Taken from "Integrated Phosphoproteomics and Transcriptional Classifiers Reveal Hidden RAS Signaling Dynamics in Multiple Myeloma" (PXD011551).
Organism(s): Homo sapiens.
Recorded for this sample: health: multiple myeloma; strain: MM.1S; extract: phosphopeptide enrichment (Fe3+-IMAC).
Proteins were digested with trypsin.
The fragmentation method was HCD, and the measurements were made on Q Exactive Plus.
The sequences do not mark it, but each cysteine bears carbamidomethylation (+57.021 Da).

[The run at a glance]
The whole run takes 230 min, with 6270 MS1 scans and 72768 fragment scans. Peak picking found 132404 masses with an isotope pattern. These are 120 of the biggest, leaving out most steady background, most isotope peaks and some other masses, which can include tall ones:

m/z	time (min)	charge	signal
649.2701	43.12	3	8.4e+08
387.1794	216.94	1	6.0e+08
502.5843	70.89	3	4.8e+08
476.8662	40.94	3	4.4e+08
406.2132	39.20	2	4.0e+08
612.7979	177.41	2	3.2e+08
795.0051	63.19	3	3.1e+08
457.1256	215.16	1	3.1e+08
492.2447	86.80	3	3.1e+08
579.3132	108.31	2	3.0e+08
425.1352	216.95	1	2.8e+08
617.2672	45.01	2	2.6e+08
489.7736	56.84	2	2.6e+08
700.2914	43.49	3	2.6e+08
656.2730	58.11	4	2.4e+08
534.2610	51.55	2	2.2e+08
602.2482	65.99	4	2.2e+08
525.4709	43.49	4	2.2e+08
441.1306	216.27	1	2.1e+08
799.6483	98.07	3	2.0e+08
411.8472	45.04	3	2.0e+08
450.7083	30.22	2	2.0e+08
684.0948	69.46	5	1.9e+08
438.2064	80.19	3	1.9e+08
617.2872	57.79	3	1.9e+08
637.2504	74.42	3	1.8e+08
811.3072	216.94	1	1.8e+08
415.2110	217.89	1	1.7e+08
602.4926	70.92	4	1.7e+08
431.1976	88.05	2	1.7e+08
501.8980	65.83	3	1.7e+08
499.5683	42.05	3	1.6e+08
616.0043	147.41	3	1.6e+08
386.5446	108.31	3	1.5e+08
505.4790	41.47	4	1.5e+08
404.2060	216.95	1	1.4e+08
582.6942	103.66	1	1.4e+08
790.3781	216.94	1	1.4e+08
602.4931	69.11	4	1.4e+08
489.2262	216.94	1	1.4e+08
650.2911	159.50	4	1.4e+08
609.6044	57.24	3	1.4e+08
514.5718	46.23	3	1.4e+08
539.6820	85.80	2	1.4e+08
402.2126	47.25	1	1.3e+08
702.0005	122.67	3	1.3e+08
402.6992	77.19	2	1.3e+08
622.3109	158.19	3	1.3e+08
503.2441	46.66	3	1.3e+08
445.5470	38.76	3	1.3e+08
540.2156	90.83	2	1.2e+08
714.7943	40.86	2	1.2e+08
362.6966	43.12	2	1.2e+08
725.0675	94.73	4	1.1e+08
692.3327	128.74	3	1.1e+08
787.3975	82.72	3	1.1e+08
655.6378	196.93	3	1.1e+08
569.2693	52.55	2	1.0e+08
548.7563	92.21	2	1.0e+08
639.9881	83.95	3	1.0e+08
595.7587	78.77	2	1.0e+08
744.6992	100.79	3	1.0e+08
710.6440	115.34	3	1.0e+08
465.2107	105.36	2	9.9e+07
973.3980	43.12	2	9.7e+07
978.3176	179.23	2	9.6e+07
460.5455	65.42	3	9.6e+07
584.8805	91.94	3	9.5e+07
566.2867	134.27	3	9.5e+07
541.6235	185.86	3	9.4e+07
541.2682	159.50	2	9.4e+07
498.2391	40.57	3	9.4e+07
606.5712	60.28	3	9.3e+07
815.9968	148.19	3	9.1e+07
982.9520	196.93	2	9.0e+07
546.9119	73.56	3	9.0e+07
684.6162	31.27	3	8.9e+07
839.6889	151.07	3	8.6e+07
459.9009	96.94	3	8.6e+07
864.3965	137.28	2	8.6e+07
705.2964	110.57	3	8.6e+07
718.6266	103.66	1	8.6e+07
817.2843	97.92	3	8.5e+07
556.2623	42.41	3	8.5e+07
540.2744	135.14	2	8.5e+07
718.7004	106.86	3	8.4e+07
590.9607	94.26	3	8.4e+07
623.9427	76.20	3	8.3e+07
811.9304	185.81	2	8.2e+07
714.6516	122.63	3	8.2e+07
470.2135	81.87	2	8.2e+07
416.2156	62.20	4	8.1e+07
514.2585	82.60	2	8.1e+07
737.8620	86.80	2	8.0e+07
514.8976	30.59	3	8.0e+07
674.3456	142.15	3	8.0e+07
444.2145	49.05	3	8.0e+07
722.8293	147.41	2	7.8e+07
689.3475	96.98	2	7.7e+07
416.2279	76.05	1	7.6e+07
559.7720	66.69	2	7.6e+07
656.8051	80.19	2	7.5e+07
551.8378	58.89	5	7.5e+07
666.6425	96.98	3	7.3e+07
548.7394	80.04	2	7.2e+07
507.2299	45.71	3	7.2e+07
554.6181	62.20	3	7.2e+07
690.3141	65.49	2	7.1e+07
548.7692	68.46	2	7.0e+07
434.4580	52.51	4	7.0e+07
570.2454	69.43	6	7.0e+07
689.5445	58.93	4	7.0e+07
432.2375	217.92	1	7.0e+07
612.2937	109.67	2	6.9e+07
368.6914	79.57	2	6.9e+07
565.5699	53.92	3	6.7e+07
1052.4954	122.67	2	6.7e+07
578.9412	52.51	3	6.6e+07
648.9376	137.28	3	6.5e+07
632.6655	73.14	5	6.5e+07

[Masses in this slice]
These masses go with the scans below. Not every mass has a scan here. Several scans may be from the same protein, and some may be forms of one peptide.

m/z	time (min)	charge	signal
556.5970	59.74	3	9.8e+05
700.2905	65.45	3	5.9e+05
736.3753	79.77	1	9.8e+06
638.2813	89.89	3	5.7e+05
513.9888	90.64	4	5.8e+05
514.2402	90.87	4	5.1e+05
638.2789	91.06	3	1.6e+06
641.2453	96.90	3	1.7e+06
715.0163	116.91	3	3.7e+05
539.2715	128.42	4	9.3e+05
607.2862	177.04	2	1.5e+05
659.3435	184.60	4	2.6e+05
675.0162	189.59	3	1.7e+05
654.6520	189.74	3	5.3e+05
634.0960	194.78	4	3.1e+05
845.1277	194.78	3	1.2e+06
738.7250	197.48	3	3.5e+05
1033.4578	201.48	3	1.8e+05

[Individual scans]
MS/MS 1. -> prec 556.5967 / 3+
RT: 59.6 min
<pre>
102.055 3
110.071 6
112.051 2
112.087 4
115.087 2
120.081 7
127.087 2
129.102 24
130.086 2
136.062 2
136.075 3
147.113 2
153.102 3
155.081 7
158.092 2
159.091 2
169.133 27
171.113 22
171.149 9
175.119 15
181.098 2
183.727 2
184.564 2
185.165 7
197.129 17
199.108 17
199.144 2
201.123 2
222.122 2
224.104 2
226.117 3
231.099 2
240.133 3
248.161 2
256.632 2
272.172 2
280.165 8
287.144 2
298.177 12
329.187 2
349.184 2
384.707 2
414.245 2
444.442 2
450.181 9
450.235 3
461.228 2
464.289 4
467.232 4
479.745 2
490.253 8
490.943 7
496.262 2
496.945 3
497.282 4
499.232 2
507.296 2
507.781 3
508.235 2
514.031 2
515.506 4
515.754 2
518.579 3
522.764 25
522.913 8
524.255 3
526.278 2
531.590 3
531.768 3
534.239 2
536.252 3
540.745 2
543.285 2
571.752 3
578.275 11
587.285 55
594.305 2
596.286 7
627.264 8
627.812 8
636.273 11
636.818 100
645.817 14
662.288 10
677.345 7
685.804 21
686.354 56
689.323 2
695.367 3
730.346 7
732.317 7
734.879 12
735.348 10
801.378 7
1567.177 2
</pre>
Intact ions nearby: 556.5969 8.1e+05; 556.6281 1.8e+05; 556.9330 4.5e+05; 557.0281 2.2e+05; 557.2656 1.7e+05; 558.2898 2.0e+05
Peak labels:
y1 +R: 175.119
y3 +SS: 349.184
y4 +T: 450.235
y10^2: 571.752
y11^2 +E: 636.273
y12^2 +V: 685.804
y13^2 +V: 735.348
y14^3 +P: 522.913
b2 +TP: 199.108
b3 +V: 298.177
y1-17: 158.092
y7-98: 730.346
y10-98^2: 522.764
y11-98^2: 587.285
y11-18^2: 627.264
y12-98^2: 636.818
y13-98^2: 686.354
y14-98^2: 734.879
b2-18: 181.098
b3-18: 280.165
a2: 171.113
internal PV-28: 169.133
internal VV-28: 171.149
internal PV: 197.129
internal VV: 199.144
immonium E: 102.055
immonium R-17: 112.087
Call: TPVVESARPNS(ph)TSSR (prob. 0.80); TPVVES(ph)ARPNSTSSR (prob. 0.10)
Protein: Autism susceptibility gene 2 protein (AUTS2, Q8WXX7)

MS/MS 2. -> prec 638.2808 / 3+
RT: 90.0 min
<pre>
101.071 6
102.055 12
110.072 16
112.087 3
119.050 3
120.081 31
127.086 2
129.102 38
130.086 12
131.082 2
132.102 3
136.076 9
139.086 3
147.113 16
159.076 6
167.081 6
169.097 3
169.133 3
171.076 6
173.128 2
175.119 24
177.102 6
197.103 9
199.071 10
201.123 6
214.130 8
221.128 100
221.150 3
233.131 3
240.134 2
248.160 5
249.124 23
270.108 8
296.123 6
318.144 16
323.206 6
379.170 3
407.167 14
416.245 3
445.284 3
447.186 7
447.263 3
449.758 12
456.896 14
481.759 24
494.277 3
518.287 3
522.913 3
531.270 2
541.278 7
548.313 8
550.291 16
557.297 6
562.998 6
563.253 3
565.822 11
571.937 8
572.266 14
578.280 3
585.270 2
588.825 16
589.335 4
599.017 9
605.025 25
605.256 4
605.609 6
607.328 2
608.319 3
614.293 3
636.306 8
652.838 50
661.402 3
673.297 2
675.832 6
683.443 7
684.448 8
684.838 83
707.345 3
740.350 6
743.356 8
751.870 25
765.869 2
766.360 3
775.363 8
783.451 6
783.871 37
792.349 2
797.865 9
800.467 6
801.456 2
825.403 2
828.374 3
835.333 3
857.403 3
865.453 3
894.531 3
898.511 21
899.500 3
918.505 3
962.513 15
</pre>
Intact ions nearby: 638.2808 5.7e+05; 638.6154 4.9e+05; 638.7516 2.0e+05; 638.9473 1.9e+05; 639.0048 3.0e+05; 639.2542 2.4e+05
Peak labels:
y1 +R: 175.119
y4 +SGK: 447.263
y5 +T: 548.313
y6 +L: 661.402
y8 +GM(ox): 865.453
y9 +P: 962.513
y9^2: 481.759
y10^2 +H: 550.291
y12^2 +GD: 636.306
y13^2 +P: 684.838
b2 +TF: 249.124
y8-64: 801.456
y9-64: 898.511
y9-64^2: 449.758
y10-64^2: 518.287
y10-18^2: 541.278
y13-64^2: 652.838
y13-18^2: 675.832
y14-18^2: 740.350
y15-98^2: 783.871
y16-98^2: 857.403
b3-98: 318.144
b4-98: 447.186
a2: 221.128
internal PGD: 270.108
internal PGDH: 407.167
immonium E: 102.055
immonium H: 110.072
immonium R-17: 112.087
immonium F: 120.081
Call: TFS(ph)EPGDHPGM(ox)LTSGKR (prob. 0.99)
Protein: Uridine-cytidine kinase 1 (UCK1, Q9HA47)

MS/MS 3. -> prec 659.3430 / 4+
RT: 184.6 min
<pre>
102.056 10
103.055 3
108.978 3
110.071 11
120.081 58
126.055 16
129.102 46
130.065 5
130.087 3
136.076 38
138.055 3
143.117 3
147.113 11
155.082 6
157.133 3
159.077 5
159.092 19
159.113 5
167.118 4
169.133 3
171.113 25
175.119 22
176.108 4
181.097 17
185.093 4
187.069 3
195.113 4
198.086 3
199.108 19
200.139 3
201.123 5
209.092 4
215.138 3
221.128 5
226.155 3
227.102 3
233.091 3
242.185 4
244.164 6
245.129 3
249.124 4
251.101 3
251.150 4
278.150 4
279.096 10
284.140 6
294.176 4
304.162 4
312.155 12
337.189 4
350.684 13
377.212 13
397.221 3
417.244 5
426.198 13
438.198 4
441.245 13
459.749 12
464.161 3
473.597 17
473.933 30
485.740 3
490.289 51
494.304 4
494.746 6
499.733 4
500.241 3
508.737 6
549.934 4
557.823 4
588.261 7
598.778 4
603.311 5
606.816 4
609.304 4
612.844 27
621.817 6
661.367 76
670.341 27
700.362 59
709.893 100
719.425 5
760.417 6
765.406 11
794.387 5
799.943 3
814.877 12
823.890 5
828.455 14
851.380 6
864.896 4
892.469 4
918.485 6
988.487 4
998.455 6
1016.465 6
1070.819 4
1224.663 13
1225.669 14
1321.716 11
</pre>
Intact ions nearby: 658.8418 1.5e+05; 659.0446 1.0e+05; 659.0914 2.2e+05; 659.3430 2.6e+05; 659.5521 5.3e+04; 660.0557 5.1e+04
Peak labels:
y1 +R: 175.119
y2 +E: 304.162
y3 +L: 417.244
y5 +GE: 603.311
y6 +P: 700.362
y6^2: 350.684
y7 +K: 828.455
y10 +PWL: 1224.663
y10^2: 612.844
y11 +P: 1321.716
y11^2: 661.367
y11^3: 441.245
y12^2 +P: 709.893
y12^3: 473.597
y13^2 +T: 760.417
b2 +LH: 251.150
b4 +RT(ph): 588.261
b8: 1016.465
b8^2: 508.737
y14-18^2: 799.943
b4-98: 490.289
b5-98^2: 294.176
b7-18: 851.380
b7-18^2: 426.198
b8-98: 918.485
b8-18: 998.455
b8-98^2: 459.749
b8-18^2: 499.733
b10-18^2: 598.778
internal PG: 155.082
internal GE-28: 159.077
internal PP-28: 167.118
internal PT-28: 171.113
internal PT-18: 181.097
internal PS: 185.093
internal GE: 187.069
internal PP: 195.113
internal PT: 199.108
internal KP: 226.155
internal LK: 242.185
internal FP: 245.129
internal PW: 284.140
internal PWL: 397.221
internal PPPWLK: 719.425
immonium E: 102.056
immonium H: 110.071
immonium F: 120.081
immonium W: 159.092
y12^3 iso1: 473.933
y10 iso1: 1225.669
Call: LHRT(ph)PPSFPTPPPWLKPGELER via the M+2 peak (prob. 0.99)
Protein: Autism susceptibility gene 2 protein (AUTS2, Q8WXX7)

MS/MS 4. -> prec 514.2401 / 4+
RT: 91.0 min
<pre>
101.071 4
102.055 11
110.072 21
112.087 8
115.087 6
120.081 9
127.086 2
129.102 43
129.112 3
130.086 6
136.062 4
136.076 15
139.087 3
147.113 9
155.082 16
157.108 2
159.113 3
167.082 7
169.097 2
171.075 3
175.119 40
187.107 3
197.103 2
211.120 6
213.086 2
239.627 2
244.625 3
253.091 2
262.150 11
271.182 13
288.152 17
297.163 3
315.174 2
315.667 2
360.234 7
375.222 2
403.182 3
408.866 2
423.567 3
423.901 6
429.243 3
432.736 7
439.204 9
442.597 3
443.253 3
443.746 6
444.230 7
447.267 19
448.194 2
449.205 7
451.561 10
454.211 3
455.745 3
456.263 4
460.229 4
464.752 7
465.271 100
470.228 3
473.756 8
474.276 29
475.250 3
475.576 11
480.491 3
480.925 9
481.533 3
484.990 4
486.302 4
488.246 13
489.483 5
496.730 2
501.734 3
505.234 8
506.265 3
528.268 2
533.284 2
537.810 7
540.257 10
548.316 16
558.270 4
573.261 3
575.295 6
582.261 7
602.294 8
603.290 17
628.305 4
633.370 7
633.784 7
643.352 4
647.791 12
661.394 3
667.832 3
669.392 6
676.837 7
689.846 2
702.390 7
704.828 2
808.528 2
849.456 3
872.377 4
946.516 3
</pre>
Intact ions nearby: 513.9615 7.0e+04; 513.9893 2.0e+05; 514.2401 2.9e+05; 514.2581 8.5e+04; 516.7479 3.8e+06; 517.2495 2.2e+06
Peak labels:
y1 +R: 175.119
y3 +GK: 360.234
y4 +S: 447.267
y5 +T: 548.316
y6 +L: 661.394
y8 +GM: 849.456
y9 +P: 946.516
y9^2: 473.756
y12^2 +GDH: 628.305
y13^2 +P: 676.837
y13^3: 451.561
y1-18: 157.108
y9-18^2: 464.752
y10-18^2: 533.284
y13-18^2: 667.832
b5-98: 603.290
b8-98: 872.377
b9-98^2: 505.234
b11-98^2: 582.261
b12-98^2: 647.791
a1: 129.112
parent-98^4: 489.483
immonium E: 102.055
immonium H: 110.072
immonium R-17: 112.087
immonium F: 120.081
Call: RTFS(ph)EPGDHPGMLTSGKR via the M+1 peak (prob. 0.65); RT(ph)FSEPGDHPGMLTSGKR via the M+1 peak (prob. 0.30)
Protein: Uridine-cytidine kinase 1 (UCK1, Q9HA47)

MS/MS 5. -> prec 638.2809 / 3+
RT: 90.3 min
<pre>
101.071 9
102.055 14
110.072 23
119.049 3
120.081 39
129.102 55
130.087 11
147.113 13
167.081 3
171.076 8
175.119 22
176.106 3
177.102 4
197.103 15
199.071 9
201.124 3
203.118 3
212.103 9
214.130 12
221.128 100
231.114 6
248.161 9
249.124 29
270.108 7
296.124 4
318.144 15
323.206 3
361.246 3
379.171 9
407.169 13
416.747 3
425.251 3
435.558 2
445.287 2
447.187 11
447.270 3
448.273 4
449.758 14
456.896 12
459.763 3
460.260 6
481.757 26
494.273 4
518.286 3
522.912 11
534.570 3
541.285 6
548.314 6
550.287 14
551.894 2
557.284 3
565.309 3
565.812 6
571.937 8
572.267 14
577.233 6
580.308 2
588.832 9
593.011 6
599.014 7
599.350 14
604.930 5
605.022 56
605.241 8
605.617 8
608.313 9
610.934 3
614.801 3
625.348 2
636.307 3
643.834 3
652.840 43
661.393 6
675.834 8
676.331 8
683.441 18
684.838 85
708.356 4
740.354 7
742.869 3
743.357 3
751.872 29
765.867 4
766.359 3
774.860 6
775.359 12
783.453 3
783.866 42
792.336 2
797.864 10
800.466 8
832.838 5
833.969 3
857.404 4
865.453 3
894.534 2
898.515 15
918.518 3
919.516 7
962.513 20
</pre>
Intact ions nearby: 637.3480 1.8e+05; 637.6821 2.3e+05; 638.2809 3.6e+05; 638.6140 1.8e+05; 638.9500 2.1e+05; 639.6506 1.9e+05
The same precursor as scan 2 and at about the same time. The peaks in common include scan 2's y5, y6, y8, y9, y9^2, y10^2, y12^2 and y13^2.
Peak labels:
y1 +R: 175.119
y4 +SGK: 447.270
y5 +T: 548.314
y6 +L: 661.393
y8 +GM(ox): 865.453
y9 +P: 962.513
y9^2: 481.757
y10^2 +H: 550.287
y12^2 +GD: 636.307
y13^2 +P: 684.838
b2 +TF: 249.124
y9-64: 898.515
y9-64^2: 449.758
y10-64^2: 518.286
y10-18^2: 541.285
y13-64^2: 652.840
y13-18^2: 675.834
y13-17^2: 676.331
y14-18^2: 740.354
y15-98^2: 783.866
y16-98^2: 857.404
b2-18: 231.114
b3-98: 318.144
b4-98: 447.187
a2: 221.128
parent-98^3: 605.617
internal PGD: 270.108
internal PGDH: 407.169
immonium E: 102.055
immonium H: 110.072
immonium F: 120.081
Call: TFS(ph)EPGDHPGM(ox)LTSGKR (prob. 0.99)
Protein: Uridine-cytidine kinase 1 (UCK1, Q9HA47)

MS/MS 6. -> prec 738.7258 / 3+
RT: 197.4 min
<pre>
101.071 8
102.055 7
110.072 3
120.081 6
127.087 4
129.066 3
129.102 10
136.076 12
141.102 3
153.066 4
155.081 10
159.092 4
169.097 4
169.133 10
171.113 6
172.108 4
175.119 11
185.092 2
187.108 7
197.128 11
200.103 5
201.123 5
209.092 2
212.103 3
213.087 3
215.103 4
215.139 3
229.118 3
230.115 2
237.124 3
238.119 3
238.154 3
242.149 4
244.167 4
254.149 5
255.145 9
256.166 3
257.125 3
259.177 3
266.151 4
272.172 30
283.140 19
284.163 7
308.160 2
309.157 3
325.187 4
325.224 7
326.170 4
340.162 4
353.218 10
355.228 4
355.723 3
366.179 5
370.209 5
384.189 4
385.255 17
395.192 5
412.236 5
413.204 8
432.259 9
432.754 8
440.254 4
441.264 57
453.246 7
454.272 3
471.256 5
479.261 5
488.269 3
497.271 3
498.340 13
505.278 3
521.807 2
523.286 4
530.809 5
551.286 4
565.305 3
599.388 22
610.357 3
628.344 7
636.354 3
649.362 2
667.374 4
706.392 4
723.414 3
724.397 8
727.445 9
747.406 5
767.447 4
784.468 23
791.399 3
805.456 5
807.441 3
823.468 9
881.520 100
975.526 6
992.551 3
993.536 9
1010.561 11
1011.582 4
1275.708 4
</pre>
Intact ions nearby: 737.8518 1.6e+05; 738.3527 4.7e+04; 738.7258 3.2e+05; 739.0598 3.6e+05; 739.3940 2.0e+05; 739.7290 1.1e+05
Peak labels:
y1 +R: 175.119
y2 +P: 272.172
y3 +L: 385.255
y4 +L: 498.340
y5 +T: 599.388
y6 +Q: 727.445
y7 +G: 784.468
y8 +P: 881.520
y8^2: 441.264
y9 +E: 1010.561
b2 +LG: 171.113
b3 +A: 242.149
b4 +Q: 370.209
b5 +T: 471.256
b7 +PV: 667.374
b8 +G: 724.397
b9 +V: 823.468
y2-17: 255.145
y7-17: 767.447
y8-18^2: 432.259
y8-17^2: 432.754
y9-18: 992.551
y9-17^2: 497.271
b5-18: 453.246
b6-17: 551.286
b7-18: 649.362
b8-18: 706.392
b9-18: 805.456
b11-98: 993.536
internal PG-28: 127.087
internal GA: 129.066
internal PG: 155.081
internal PV-28: 169.133
internal AQ-28: 172.108
internal PV: 197.128
internal AQ: 200.103
internal QT-18: 212.103
internal TL: 215.139
internal QT: 230.115
internal PVG: 254.149
internal VGV: 256.166
internal GAQ: 257.125
internal PGQ: 283.140
internal PVGV: 353.218
internal PGQT: 384.189
internal PGQTLL: 610.357
immonium Q: 101.071
immonium E: 102.055
Call: LGAQTPVGVS(ph)TLEPGQTLLPR (prob. 0.70); LGAQTPVGVST(ph)LEPGQTLLPR (prob. 0.25)
Protein: FERM, ARHGEF and pleckstrin domain-containing protein 2 (FARP2, O94887)

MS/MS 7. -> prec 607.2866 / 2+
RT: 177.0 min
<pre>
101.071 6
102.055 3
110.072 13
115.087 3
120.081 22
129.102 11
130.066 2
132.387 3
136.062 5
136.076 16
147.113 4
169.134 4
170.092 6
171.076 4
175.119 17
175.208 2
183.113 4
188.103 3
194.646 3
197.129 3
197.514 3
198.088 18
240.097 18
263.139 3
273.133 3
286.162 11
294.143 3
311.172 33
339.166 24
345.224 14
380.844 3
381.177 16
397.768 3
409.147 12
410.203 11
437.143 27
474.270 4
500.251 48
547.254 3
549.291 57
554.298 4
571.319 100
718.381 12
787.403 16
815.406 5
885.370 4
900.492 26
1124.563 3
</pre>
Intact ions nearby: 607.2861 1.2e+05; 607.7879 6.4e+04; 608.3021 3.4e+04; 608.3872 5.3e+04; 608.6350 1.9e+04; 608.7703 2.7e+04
Peak labels:
y1 +R: 175.119
y3 +GL: 345.224
y4 +E: 474.270
y5 +P: 571.319
y5^2: 286.162
y6 +F: 718.381
y7 +S(ph): 885.370
y5-17: 554.298
y7-98: 787.403
y8-98: 900.492
b2-18: 198.088
b3-18: 311.172
a1: 101.071
a2: 188.103
immonium E: 102.055
immonium F: 120.081
Call: QSIS(ph)FPEGLR (prob. 0.95)
Protein: FERM, ARHGEF and pleckstrin domain-containing protein 2 (FARP2, O94887)

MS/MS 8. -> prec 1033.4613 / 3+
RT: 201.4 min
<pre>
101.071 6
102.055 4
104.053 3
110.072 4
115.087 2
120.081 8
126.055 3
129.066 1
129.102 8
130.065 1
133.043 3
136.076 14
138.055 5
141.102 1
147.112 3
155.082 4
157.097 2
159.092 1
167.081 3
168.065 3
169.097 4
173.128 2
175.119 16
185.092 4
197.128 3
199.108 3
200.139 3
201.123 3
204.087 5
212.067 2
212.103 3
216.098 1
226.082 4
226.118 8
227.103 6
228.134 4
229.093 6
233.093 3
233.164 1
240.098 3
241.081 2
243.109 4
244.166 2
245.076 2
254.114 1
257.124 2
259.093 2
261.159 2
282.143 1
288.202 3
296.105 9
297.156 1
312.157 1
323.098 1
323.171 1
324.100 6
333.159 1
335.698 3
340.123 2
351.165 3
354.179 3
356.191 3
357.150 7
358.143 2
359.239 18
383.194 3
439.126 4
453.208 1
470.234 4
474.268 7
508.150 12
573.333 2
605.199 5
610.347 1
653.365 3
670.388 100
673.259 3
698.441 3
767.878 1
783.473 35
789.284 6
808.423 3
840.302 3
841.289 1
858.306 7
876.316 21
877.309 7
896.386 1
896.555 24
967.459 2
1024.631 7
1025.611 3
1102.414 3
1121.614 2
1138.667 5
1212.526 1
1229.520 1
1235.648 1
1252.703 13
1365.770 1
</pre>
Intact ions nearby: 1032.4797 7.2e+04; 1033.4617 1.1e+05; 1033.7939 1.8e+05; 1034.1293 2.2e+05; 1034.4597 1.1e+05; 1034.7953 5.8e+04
Peak labels:
y1 +R: 175.119
y2 +I: 288.202
y3 +A: 359.239
y4 +D: 474.268
y5 +V: 573.333
y6 +P: 670.388
y6^2: 335.698
y7 +L: 783.473
y8 +L: 896.555
y10 +NQ: 1138.667
y11 +N: 1252.703
y12 +I: 1365.770
b2 +CY: 324.100
b3 +D: 439.126
y6-17: 653.365
b4-98: 508.150
b5-98: 605.199
b7-98: 789.284
b8-98: 876.316
b10-98: 1102.414
a1: 133.043
a2: 296.105
internal PS-28: 157.097
internal PS-18: 167.081
internal SI-28: 173.128
internal PS: 185.092
internal PV: 197.128
internal PE-28: 199.108
internal IN-28: 200.139
internal SI: 201.123
internal PE: 227.103
internal IN: 228.134
internal NN: 229.093
internal NQ: 243.109
internal PPS: 282.143
internal PVD: 312.157
internal NQL: 356.191
internal NNQ: 357.150
internal PEM: 358.143
internal PVDA: 383.194
internal INNQ: 470.234
internal PEMNNS: 673.259
immonium Q: 101.071
immonium E: 102.055
immonium M: 104.053
immonium Y: 136.076
Call: CYDS(ph)PPSSPEMNNSSINNQLLPVDAIR (prob. 0.75); CYDSPPSS(ph)PEMNNSSINNQLLPVDAIR (prob. 0.05); CYDSPPSSPEMNNS(ph)SINNQLLPVDAIR (prob. 0.05)
Protein: Protein PALS2 (PALS2, Q9NZW5)

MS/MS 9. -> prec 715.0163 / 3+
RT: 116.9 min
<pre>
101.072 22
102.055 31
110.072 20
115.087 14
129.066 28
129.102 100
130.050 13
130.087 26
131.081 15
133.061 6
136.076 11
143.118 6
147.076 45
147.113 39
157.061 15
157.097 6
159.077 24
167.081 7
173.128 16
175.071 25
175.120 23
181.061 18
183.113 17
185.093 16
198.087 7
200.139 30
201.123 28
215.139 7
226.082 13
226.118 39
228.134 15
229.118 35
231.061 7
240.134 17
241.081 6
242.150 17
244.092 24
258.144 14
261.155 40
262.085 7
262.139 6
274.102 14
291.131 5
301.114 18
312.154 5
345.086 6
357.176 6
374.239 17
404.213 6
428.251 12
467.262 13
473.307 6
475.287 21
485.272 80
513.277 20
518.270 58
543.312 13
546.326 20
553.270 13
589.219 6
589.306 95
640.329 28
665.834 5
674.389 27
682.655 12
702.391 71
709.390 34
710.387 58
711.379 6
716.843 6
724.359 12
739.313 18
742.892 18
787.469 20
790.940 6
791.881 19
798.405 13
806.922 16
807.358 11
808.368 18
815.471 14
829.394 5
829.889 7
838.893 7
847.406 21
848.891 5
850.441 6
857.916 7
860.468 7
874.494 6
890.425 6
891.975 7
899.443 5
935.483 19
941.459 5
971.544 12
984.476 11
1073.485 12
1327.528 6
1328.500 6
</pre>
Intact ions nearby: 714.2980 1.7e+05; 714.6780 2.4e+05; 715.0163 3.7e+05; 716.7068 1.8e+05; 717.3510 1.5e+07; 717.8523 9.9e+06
Peak labels:
y1 +K: 147.113
y2 +N: 261.155
y2^2: 131.081
y3 +L: 374.239
y4 +T: 475.287
y5 +A: 546.326
y6 +Q: 674.389
y7 +I: 787.469
y8 +S: 874.494
y9 +P: 971.544
y14^2: 791.881
y18^2: 984.476
b2 +SS: 175.071
b9: 890.425
y1-18: 129.102
y1-17: 130.087
y14-98^2: 742.892
y15-98^2: 806.922
y15-17^2: 847.406
y17-98^2: 891.975
y18-98^2: 935.483
b2-18: 157.061
b3-18: 244.092
b4-18: 301.114
b11-98: 1073.485
a2: 147.076
internal SGL-18: 240.134
internal SGL: 258.144
immonium Q: 101.072
Call: SSSGLQSSRS(ph)NPSIQATLNK via the M+1 peak (prob. 0.55); SSSGLQS(ph)SRSNPSIQATLNK via the M+1 peak (prob. 0.25); SSSGLQSS(ph)RSNPSIQATLNK via the M+1 peak (prob. 0.15)
Protein: CREB-regulated transcription coactivator 3 (CRTC3, Q6UUV7)

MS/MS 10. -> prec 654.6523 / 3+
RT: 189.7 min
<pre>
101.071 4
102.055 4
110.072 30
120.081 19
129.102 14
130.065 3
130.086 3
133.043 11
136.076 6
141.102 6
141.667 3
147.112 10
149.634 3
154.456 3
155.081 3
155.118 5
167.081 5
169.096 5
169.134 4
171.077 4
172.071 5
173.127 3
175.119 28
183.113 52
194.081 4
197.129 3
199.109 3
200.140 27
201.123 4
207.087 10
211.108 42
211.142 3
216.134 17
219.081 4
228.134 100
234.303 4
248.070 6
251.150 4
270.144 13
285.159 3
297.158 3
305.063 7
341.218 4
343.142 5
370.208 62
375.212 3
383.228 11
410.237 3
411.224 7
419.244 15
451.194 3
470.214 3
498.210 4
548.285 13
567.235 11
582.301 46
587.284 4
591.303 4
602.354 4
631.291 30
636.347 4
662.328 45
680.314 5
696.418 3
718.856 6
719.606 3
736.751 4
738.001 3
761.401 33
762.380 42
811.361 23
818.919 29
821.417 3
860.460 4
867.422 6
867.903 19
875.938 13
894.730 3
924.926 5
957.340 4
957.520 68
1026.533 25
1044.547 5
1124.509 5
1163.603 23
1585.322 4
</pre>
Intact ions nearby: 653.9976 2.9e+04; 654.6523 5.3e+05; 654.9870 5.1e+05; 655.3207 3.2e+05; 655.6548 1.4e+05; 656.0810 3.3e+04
Peak labels:
y1 +R: 175.119
y3 +LM: 419.244
y4 +E: 548.285
y5 +N: 662.328
y6 +V: 761.401
y7 +V: 860.460
y8 +P: 957.520
y9 +S(ph): 1124.509
y10^2 +H: 631.291
y13^2 +SCI: 811.361
y14^2 +L: 867.903
y15^2 +N: 924.926
b2 +LN: 228.134
b3 +L: 341.218
y9-98: 1026.533
y10-98: 1163.603
y10-98^2: 582.301
y12-98^2: 718.856
y13-98^2: 762.380
y14-98^2: 818.919
y15-98^2: 875.938
b2-17: 211.108
b4-18: 410.237
b4-17: 411.224
a2: 200.140
internal PV-28: 169.134
internal LS-28: 173.127
internal LS-18: 183.113
internal PV: 197.129
internal LS: 201.123
internal SC: 248.070
internal IH: 251.150
internal HS(ph): 305.063
internal SCIH: 498.210
immonium E: 102.055
immonium H: 110.072
immonium C(cam): 133.043
Call: LNLSCIHS(ph)PVVNELMR (prob. 0.99)
Protein: Nucleolar protein 58 (NOP58, Q9Y2X3)

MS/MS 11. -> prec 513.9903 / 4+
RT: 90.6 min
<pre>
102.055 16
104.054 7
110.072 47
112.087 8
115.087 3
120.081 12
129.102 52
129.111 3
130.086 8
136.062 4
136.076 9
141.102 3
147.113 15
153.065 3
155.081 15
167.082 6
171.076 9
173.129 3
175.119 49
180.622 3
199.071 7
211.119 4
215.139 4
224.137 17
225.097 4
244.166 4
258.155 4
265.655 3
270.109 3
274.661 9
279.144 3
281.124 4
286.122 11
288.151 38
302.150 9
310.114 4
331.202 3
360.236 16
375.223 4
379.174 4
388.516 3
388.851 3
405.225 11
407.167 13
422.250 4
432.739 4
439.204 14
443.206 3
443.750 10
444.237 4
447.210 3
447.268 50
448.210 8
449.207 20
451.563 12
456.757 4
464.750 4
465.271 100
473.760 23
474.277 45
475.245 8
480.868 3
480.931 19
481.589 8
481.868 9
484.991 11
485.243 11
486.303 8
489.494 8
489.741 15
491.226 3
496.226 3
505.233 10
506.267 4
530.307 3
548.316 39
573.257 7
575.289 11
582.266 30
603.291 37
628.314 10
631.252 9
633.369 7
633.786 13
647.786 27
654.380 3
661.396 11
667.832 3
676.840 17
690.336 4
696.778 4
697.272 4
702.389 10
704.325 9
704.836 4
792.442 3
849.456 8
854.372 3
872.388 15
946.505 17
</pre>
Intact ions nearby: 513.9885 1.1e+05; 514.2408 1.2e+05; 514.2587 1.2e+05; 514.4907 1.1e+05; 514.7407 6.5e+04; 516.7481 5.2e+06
Relative to scan 5, the neutral mass is about 140.11 Da heavier. Recurring here: scan 5's y1, y4, y5 and y6.
Peak labels:
y1 +R: 175.119
y3 +GK: 360.236
y3^2: 180.622
y4 +S: 447.268
y4^2: 224.137
y5 +T: 548.316
y5^2: 274.661
y6 +L: 661.396
y6^2: 331.202
y7 +M: 792.442
y8 +G: 849.456
y9 +P: 946.505
y9^2: 473.760
y12^2 +GDH: 628.314
y13^2 +P: 676.840
y13^3: 451.563
b2 +RT: 258.155
b3 +F: 405.225
b11^2: 631.252
b12^2 +M: 696.778
y5-18: 530.307
y5-18^2: 265.655
y9-18^2: 464.750
y13-18^2: 667.832
b5-98: 603.291
b5-98^2: 302.150
b8-98: 872.388
b9-98^2: 505.233
b11-98^2: 582.266
b12-98^2: 647.786
b13-98^2: 704.325
a1: 129.111
parent-98^4: 489.494
internal PG: 155.081
internal LT: 215.139
internal PGD: 270.109
internal PGM: 286.122
internal GDH: 310.114
internal PGDH: 407.167
immonium E: 102.055
immonium M: 104.054
immonium H: 110.072
immonium R-17: 112.087
immonium F: 120.081
parent-98^4 iso1: 489.741
Call: RTFS(ph)EPGDHPGMLTSGKR (prob. 0.99)
Protein: Uridine-cytidine kinase 1 (UCK1, Q9HA47)

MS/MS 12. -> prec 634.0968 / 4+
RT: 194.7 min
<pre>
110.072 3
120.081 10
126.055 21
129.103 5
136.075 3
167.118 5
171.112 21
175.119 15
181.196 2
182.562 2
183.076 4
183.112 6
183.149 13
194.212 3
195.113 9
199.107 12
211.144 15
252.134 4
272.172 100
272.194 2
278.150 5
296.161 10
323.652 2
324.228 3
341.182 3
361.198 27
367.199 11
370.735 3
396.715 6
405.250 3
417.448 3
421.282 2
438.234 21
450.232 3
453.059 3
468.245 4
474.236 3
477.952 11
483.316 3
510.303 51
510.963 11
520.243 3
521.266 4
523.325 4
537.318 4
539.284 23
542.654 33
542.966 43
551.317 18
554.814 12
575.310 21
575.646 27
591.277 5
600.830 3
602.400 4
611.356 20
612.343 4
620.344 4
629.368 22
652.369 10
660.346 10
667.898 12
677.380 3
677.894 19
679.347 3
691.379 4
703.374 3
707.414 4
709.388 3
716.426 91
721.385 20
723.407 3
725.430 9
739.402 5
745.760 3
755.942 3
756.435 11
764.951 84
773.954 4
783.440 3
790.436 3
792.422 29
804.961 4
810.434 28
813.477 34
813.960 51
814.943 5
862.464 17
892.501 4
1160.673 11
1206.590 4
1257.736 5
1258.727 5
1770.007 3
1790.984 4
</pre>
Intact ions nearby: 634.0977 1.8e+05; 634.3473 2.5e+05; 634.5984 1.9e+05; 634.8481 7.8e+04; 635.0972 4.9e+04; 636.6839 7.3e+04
Peak labels:
y1 +R: 175.119
y2 +P: 272.172
y11: 1206.590
y12^2 +I: 660.346
y15^3 +PPL: 542.966
y16^2 +P: 862.464
y16^3: 575.310
b2 +TP: 199.107
b3 +P: 296.161
b5 +TA: 468.245
b6 +A: 539.284
b7 +L: 652.369
b8 +S: 739.402
b9 +A: 810.434
y5-98: 537.318
y11-98^2: 554.814
y12-98^2: 611.356
y13-98^2: 667.898
y14-98^2: 716.426
y15-98^2: 764.951
y16-98^2: 813.477
y18-98^2: 892.501
b3-18: 278.150
b5-18: 450.232
b6-18: 521.266
b8-18: 721.385
b9-18: 792.422
a2: 171.112
internal PP-28: 167.118
internal PL-28: 183.149
internal PP: 195.113
internal PL: 211.144
internal PLI: 324.228
internal PTAA: 341.182
internal PPTA: 367.199
internal PPPL: 405.250
internal PPLI: 421.282
internal PPTAA: 438.234
internal PPTAAL: 551.317
y16^3 iso1: 575.646
Call: TPPTAALSAPPPLISTLGGRPVS(ph)PR (prob. 0.90)
Protein: Autism susceptibility gene 2 protein (AUTS2, Q8WXX7)

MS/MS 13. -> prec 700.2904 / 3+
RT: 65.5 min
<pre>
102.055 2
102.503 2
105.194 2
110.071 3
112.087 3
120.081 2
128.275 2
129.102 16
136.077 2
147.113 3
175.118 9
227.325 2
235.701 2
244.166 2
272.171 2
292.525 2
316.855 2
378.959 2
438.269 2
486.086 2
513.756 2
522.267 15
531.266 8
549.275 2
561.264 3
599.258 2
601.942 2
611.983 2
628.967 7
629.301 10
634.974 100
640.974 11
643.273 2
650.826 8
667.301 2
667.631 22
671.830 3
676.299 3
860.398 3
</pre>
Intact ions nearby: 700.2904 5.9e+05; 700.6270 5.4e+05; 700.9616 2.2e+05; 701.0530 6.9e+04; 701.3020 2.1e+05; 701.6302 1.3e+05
Peak labels: -
Call: none found

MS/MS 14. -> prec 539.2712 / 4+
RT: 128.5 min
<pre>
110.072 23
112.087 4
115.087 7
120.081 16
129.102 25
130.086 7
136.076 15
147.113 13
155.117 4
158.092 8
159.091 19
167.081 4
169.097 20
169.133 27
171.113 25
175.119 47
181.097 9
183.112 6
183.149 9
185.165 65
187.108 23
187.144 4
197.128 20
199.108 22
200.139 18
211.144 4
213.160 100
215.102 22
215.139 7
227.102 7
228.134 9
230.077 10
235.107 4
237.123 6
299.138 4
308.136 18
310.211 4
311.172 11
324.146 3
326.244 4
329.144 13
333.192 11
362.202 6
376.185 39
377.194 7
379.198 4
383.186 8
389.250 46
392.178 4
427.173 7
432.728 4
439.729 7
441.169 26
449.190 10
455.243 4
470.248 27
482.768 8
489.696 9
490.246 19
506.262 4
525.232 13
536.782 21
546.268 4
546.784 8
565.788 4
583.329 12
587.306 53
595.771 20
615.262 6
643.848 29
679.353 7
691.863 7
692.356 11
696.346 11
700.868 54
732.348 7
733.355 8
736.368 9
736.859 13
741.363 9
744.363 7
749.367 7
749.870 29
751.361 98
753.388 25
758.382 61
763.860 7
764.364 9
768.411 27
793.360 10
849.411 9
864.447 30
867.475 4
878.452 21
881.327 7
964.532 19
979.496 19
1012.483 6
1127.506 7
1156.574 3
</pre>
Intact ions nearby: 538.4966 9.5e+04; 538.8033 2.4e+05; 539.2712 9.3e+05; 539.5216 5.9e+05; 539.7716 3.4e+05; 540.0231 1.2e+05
Peak labels:
y1 +R: 175.119
y4 +GHT: 470.248
y5 +L: 583.329
y7 +NA: 768.411
y8 +V: 867.475
y9 +P: 964.532
y9^2: 482.768
b4: 449.190
b8: 881.327
b8^2: 441.169
b9^2 +P: 489.696
b11^2 +VL: 595.771
y1-17: 158.092
b6-98: 615.262
b6-98^2: 308.136
b8-98^2: 392.178
b10-98^2: 490.246
b11-98^2: 546.784
immonium H: 110.072
immonium R-17: 112.087
Call: HSSHPS(ph)PAPVLPVNALGHTR (prob. 0.98)
Protein: Autism susceptibility gene 2 protein (AUTS2, Q8WXX7)

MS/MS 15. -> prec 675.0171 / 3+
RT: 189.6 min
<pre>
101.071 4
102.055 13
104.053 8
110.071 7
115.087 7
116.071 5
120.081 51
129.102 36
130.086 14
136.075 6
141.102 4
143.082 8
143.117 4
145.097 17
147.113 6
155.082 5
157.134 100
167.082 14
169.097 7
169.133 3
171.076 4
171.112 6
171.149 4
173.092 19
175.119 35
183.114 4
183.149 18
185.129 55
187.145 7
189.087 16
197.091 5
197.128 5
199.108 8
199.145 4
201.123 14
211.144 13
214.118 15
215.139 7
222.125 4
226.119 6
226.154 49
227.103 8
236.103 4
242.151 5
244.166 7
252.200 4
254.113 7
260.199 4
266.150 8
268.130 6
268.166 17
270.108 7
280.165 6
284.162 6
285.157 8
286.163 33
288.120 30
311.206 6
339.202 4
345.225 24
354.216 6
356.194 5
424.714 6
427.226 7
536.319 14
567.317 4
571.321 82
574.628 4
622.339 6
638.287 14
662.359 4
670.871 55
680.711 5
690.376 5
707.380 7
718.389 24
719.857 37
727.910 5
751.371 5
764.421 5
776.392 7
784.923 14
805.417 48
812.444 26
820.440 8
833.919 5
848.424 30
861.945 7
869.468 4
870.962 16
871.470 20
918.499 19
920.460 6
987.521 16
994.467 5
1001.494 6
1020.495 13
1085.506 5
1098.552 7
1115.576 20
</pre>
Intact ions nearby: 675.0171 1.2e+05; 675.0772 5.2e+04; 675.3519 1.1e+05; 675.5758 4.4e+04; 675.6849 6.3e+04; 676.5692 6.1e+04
Compared with scan 7, the neutral mass is about 809.47 Da heavier. Shared peaks include that scan's y1, y3, y5, y5^2 and y6.
Peak labels:
y1 +R: 175.119
y3 +GL: 345.225
y5 +PE: 571.321
y5^2: 286.163
y6 +F: 718.389
y7 +S: 805.417
y8 +I: 918.499
y9 +S(ph): 1085.506
y12^2 +PKQ: 719.857
y13^2 +L: 776.392
y14^2 +D: 833.919
b2 +AL: 185.129
y9-98: 987.521
y10-98: 1115.576
y11-98^2: 622.339
y12-98^2: 670.871
y14-98^2: 784.923
y15-98^2: 820.440
y16-98^2: 870.962
b3-18: 268.166
b4-18: 339.202
b6-18: 567.317
a2: 157.134
internal GL-28: 143.117
internal TA-28: 145.097
internal TA-18: 155.082
internal GL: 171.112
internal TA: 173.092
internal IS-18: 183.114
internal LP-28: 183.149
internal LT-28: 187.145
internal LT-18: 197.128
internal PE-28: 199.108
internal IS: 201.123
internal LP: 211.144
internal LT: 215.139
internal PK: 226.154
internal PE: 227.103
internal TAD-18: 270.108
internal TAD: 288.120
internal PKQ: 354.216
immonium Q: 101.071
immonium E: 102.055
immonium F: 120.081
y16-98^2 iso1: 871.470
Call: ALTADLPKQS(ph)ISFPEGLR (prob. 0.99)
Protein: FERM, ARHGEF and pleckstrin domain-containing protein 2 (FARP2, O94887)

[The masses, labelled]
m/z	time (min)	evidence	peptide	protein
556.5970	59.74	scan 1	TPVVESARPNS(ph)TSSR (site uncertain)	AUTS2
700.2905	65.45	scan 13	unknown	-
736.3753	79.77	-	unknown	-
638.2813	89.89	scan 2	TFS(ph)EPGDHPGM(ox)LTSGKR	UCK1
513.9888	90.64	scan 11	RTFS(ph)EPGDHPGMLTSGKR	UCK1
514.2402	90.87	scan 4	RTFS(ph)EPGDHPGMLTSGKR via the M+1 peak (site uncertain)	UCK1
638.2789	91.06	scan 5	TFS(ph)EPGDHPGM(ox)LTSGKR	UCK1
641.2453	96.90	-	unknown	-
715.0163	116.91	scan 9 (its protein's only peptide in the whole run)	SSSGLQSSRS(ph)NPSIQATLNK via the M+1 peak (site uncertain)	CRTC3 (rests on one peptide)
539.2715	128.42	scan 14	HSSHPS(ph)PAPVLPVNALGHTR	AUTS2
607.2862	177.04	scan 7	QSIS(ph)FPEGLR	FARP2
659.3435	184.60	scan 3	LHRT(ph)PPSFPTPPPWLKPGELER via the M+2 peak	AUTS2
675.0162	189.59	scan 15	ALTADLPKQS(ph)ISFPEGLR	FARP2
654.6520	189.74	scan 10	LNLSCIHS(ph)PVVNELMR	NOP58
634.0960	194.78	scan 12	TPPTAALSAPPPLISTLGGRPVS(ph)PR	AUTS2
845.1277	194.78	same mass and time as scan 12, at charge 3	TPPTAALSAPPPLISTLGGRPVS(ph)PR	AUTS2
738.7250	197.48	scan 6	LGAQTPVGVS(ph)TLEPGQTLLPR (site uncertain)	FARP2
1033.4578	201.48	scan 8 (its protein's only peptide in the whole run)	CYDS(ph)PPSSPEMNNSSINNQLLPVDAIR (site uncertain)	PALS2 (rests on one peptide)

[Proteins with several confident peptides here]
- Scans 1, 3, 12 and 14: 4 peptides of Autism susceptibility gene 2 protein (AUTS2, Q8WXX7). These scans cover residues 796-817, 851-870, 946-960 and 1211-1235 of its 1259 residues.
- Scans 2, 4, 5 and 11: 2 peptides of Uridine-cytidine kinase 1 (UCK1, Q9HA47). These scans cover residues 250-267 of its 277 residues.
- Scans 6, 7 and 15: 3 peptides of FERM, ARHGEF and pleckstrin domain-containing protein 2 (FARP2, O94887). These scans cover residues 18-38 and 378-395 of its 1054 residues.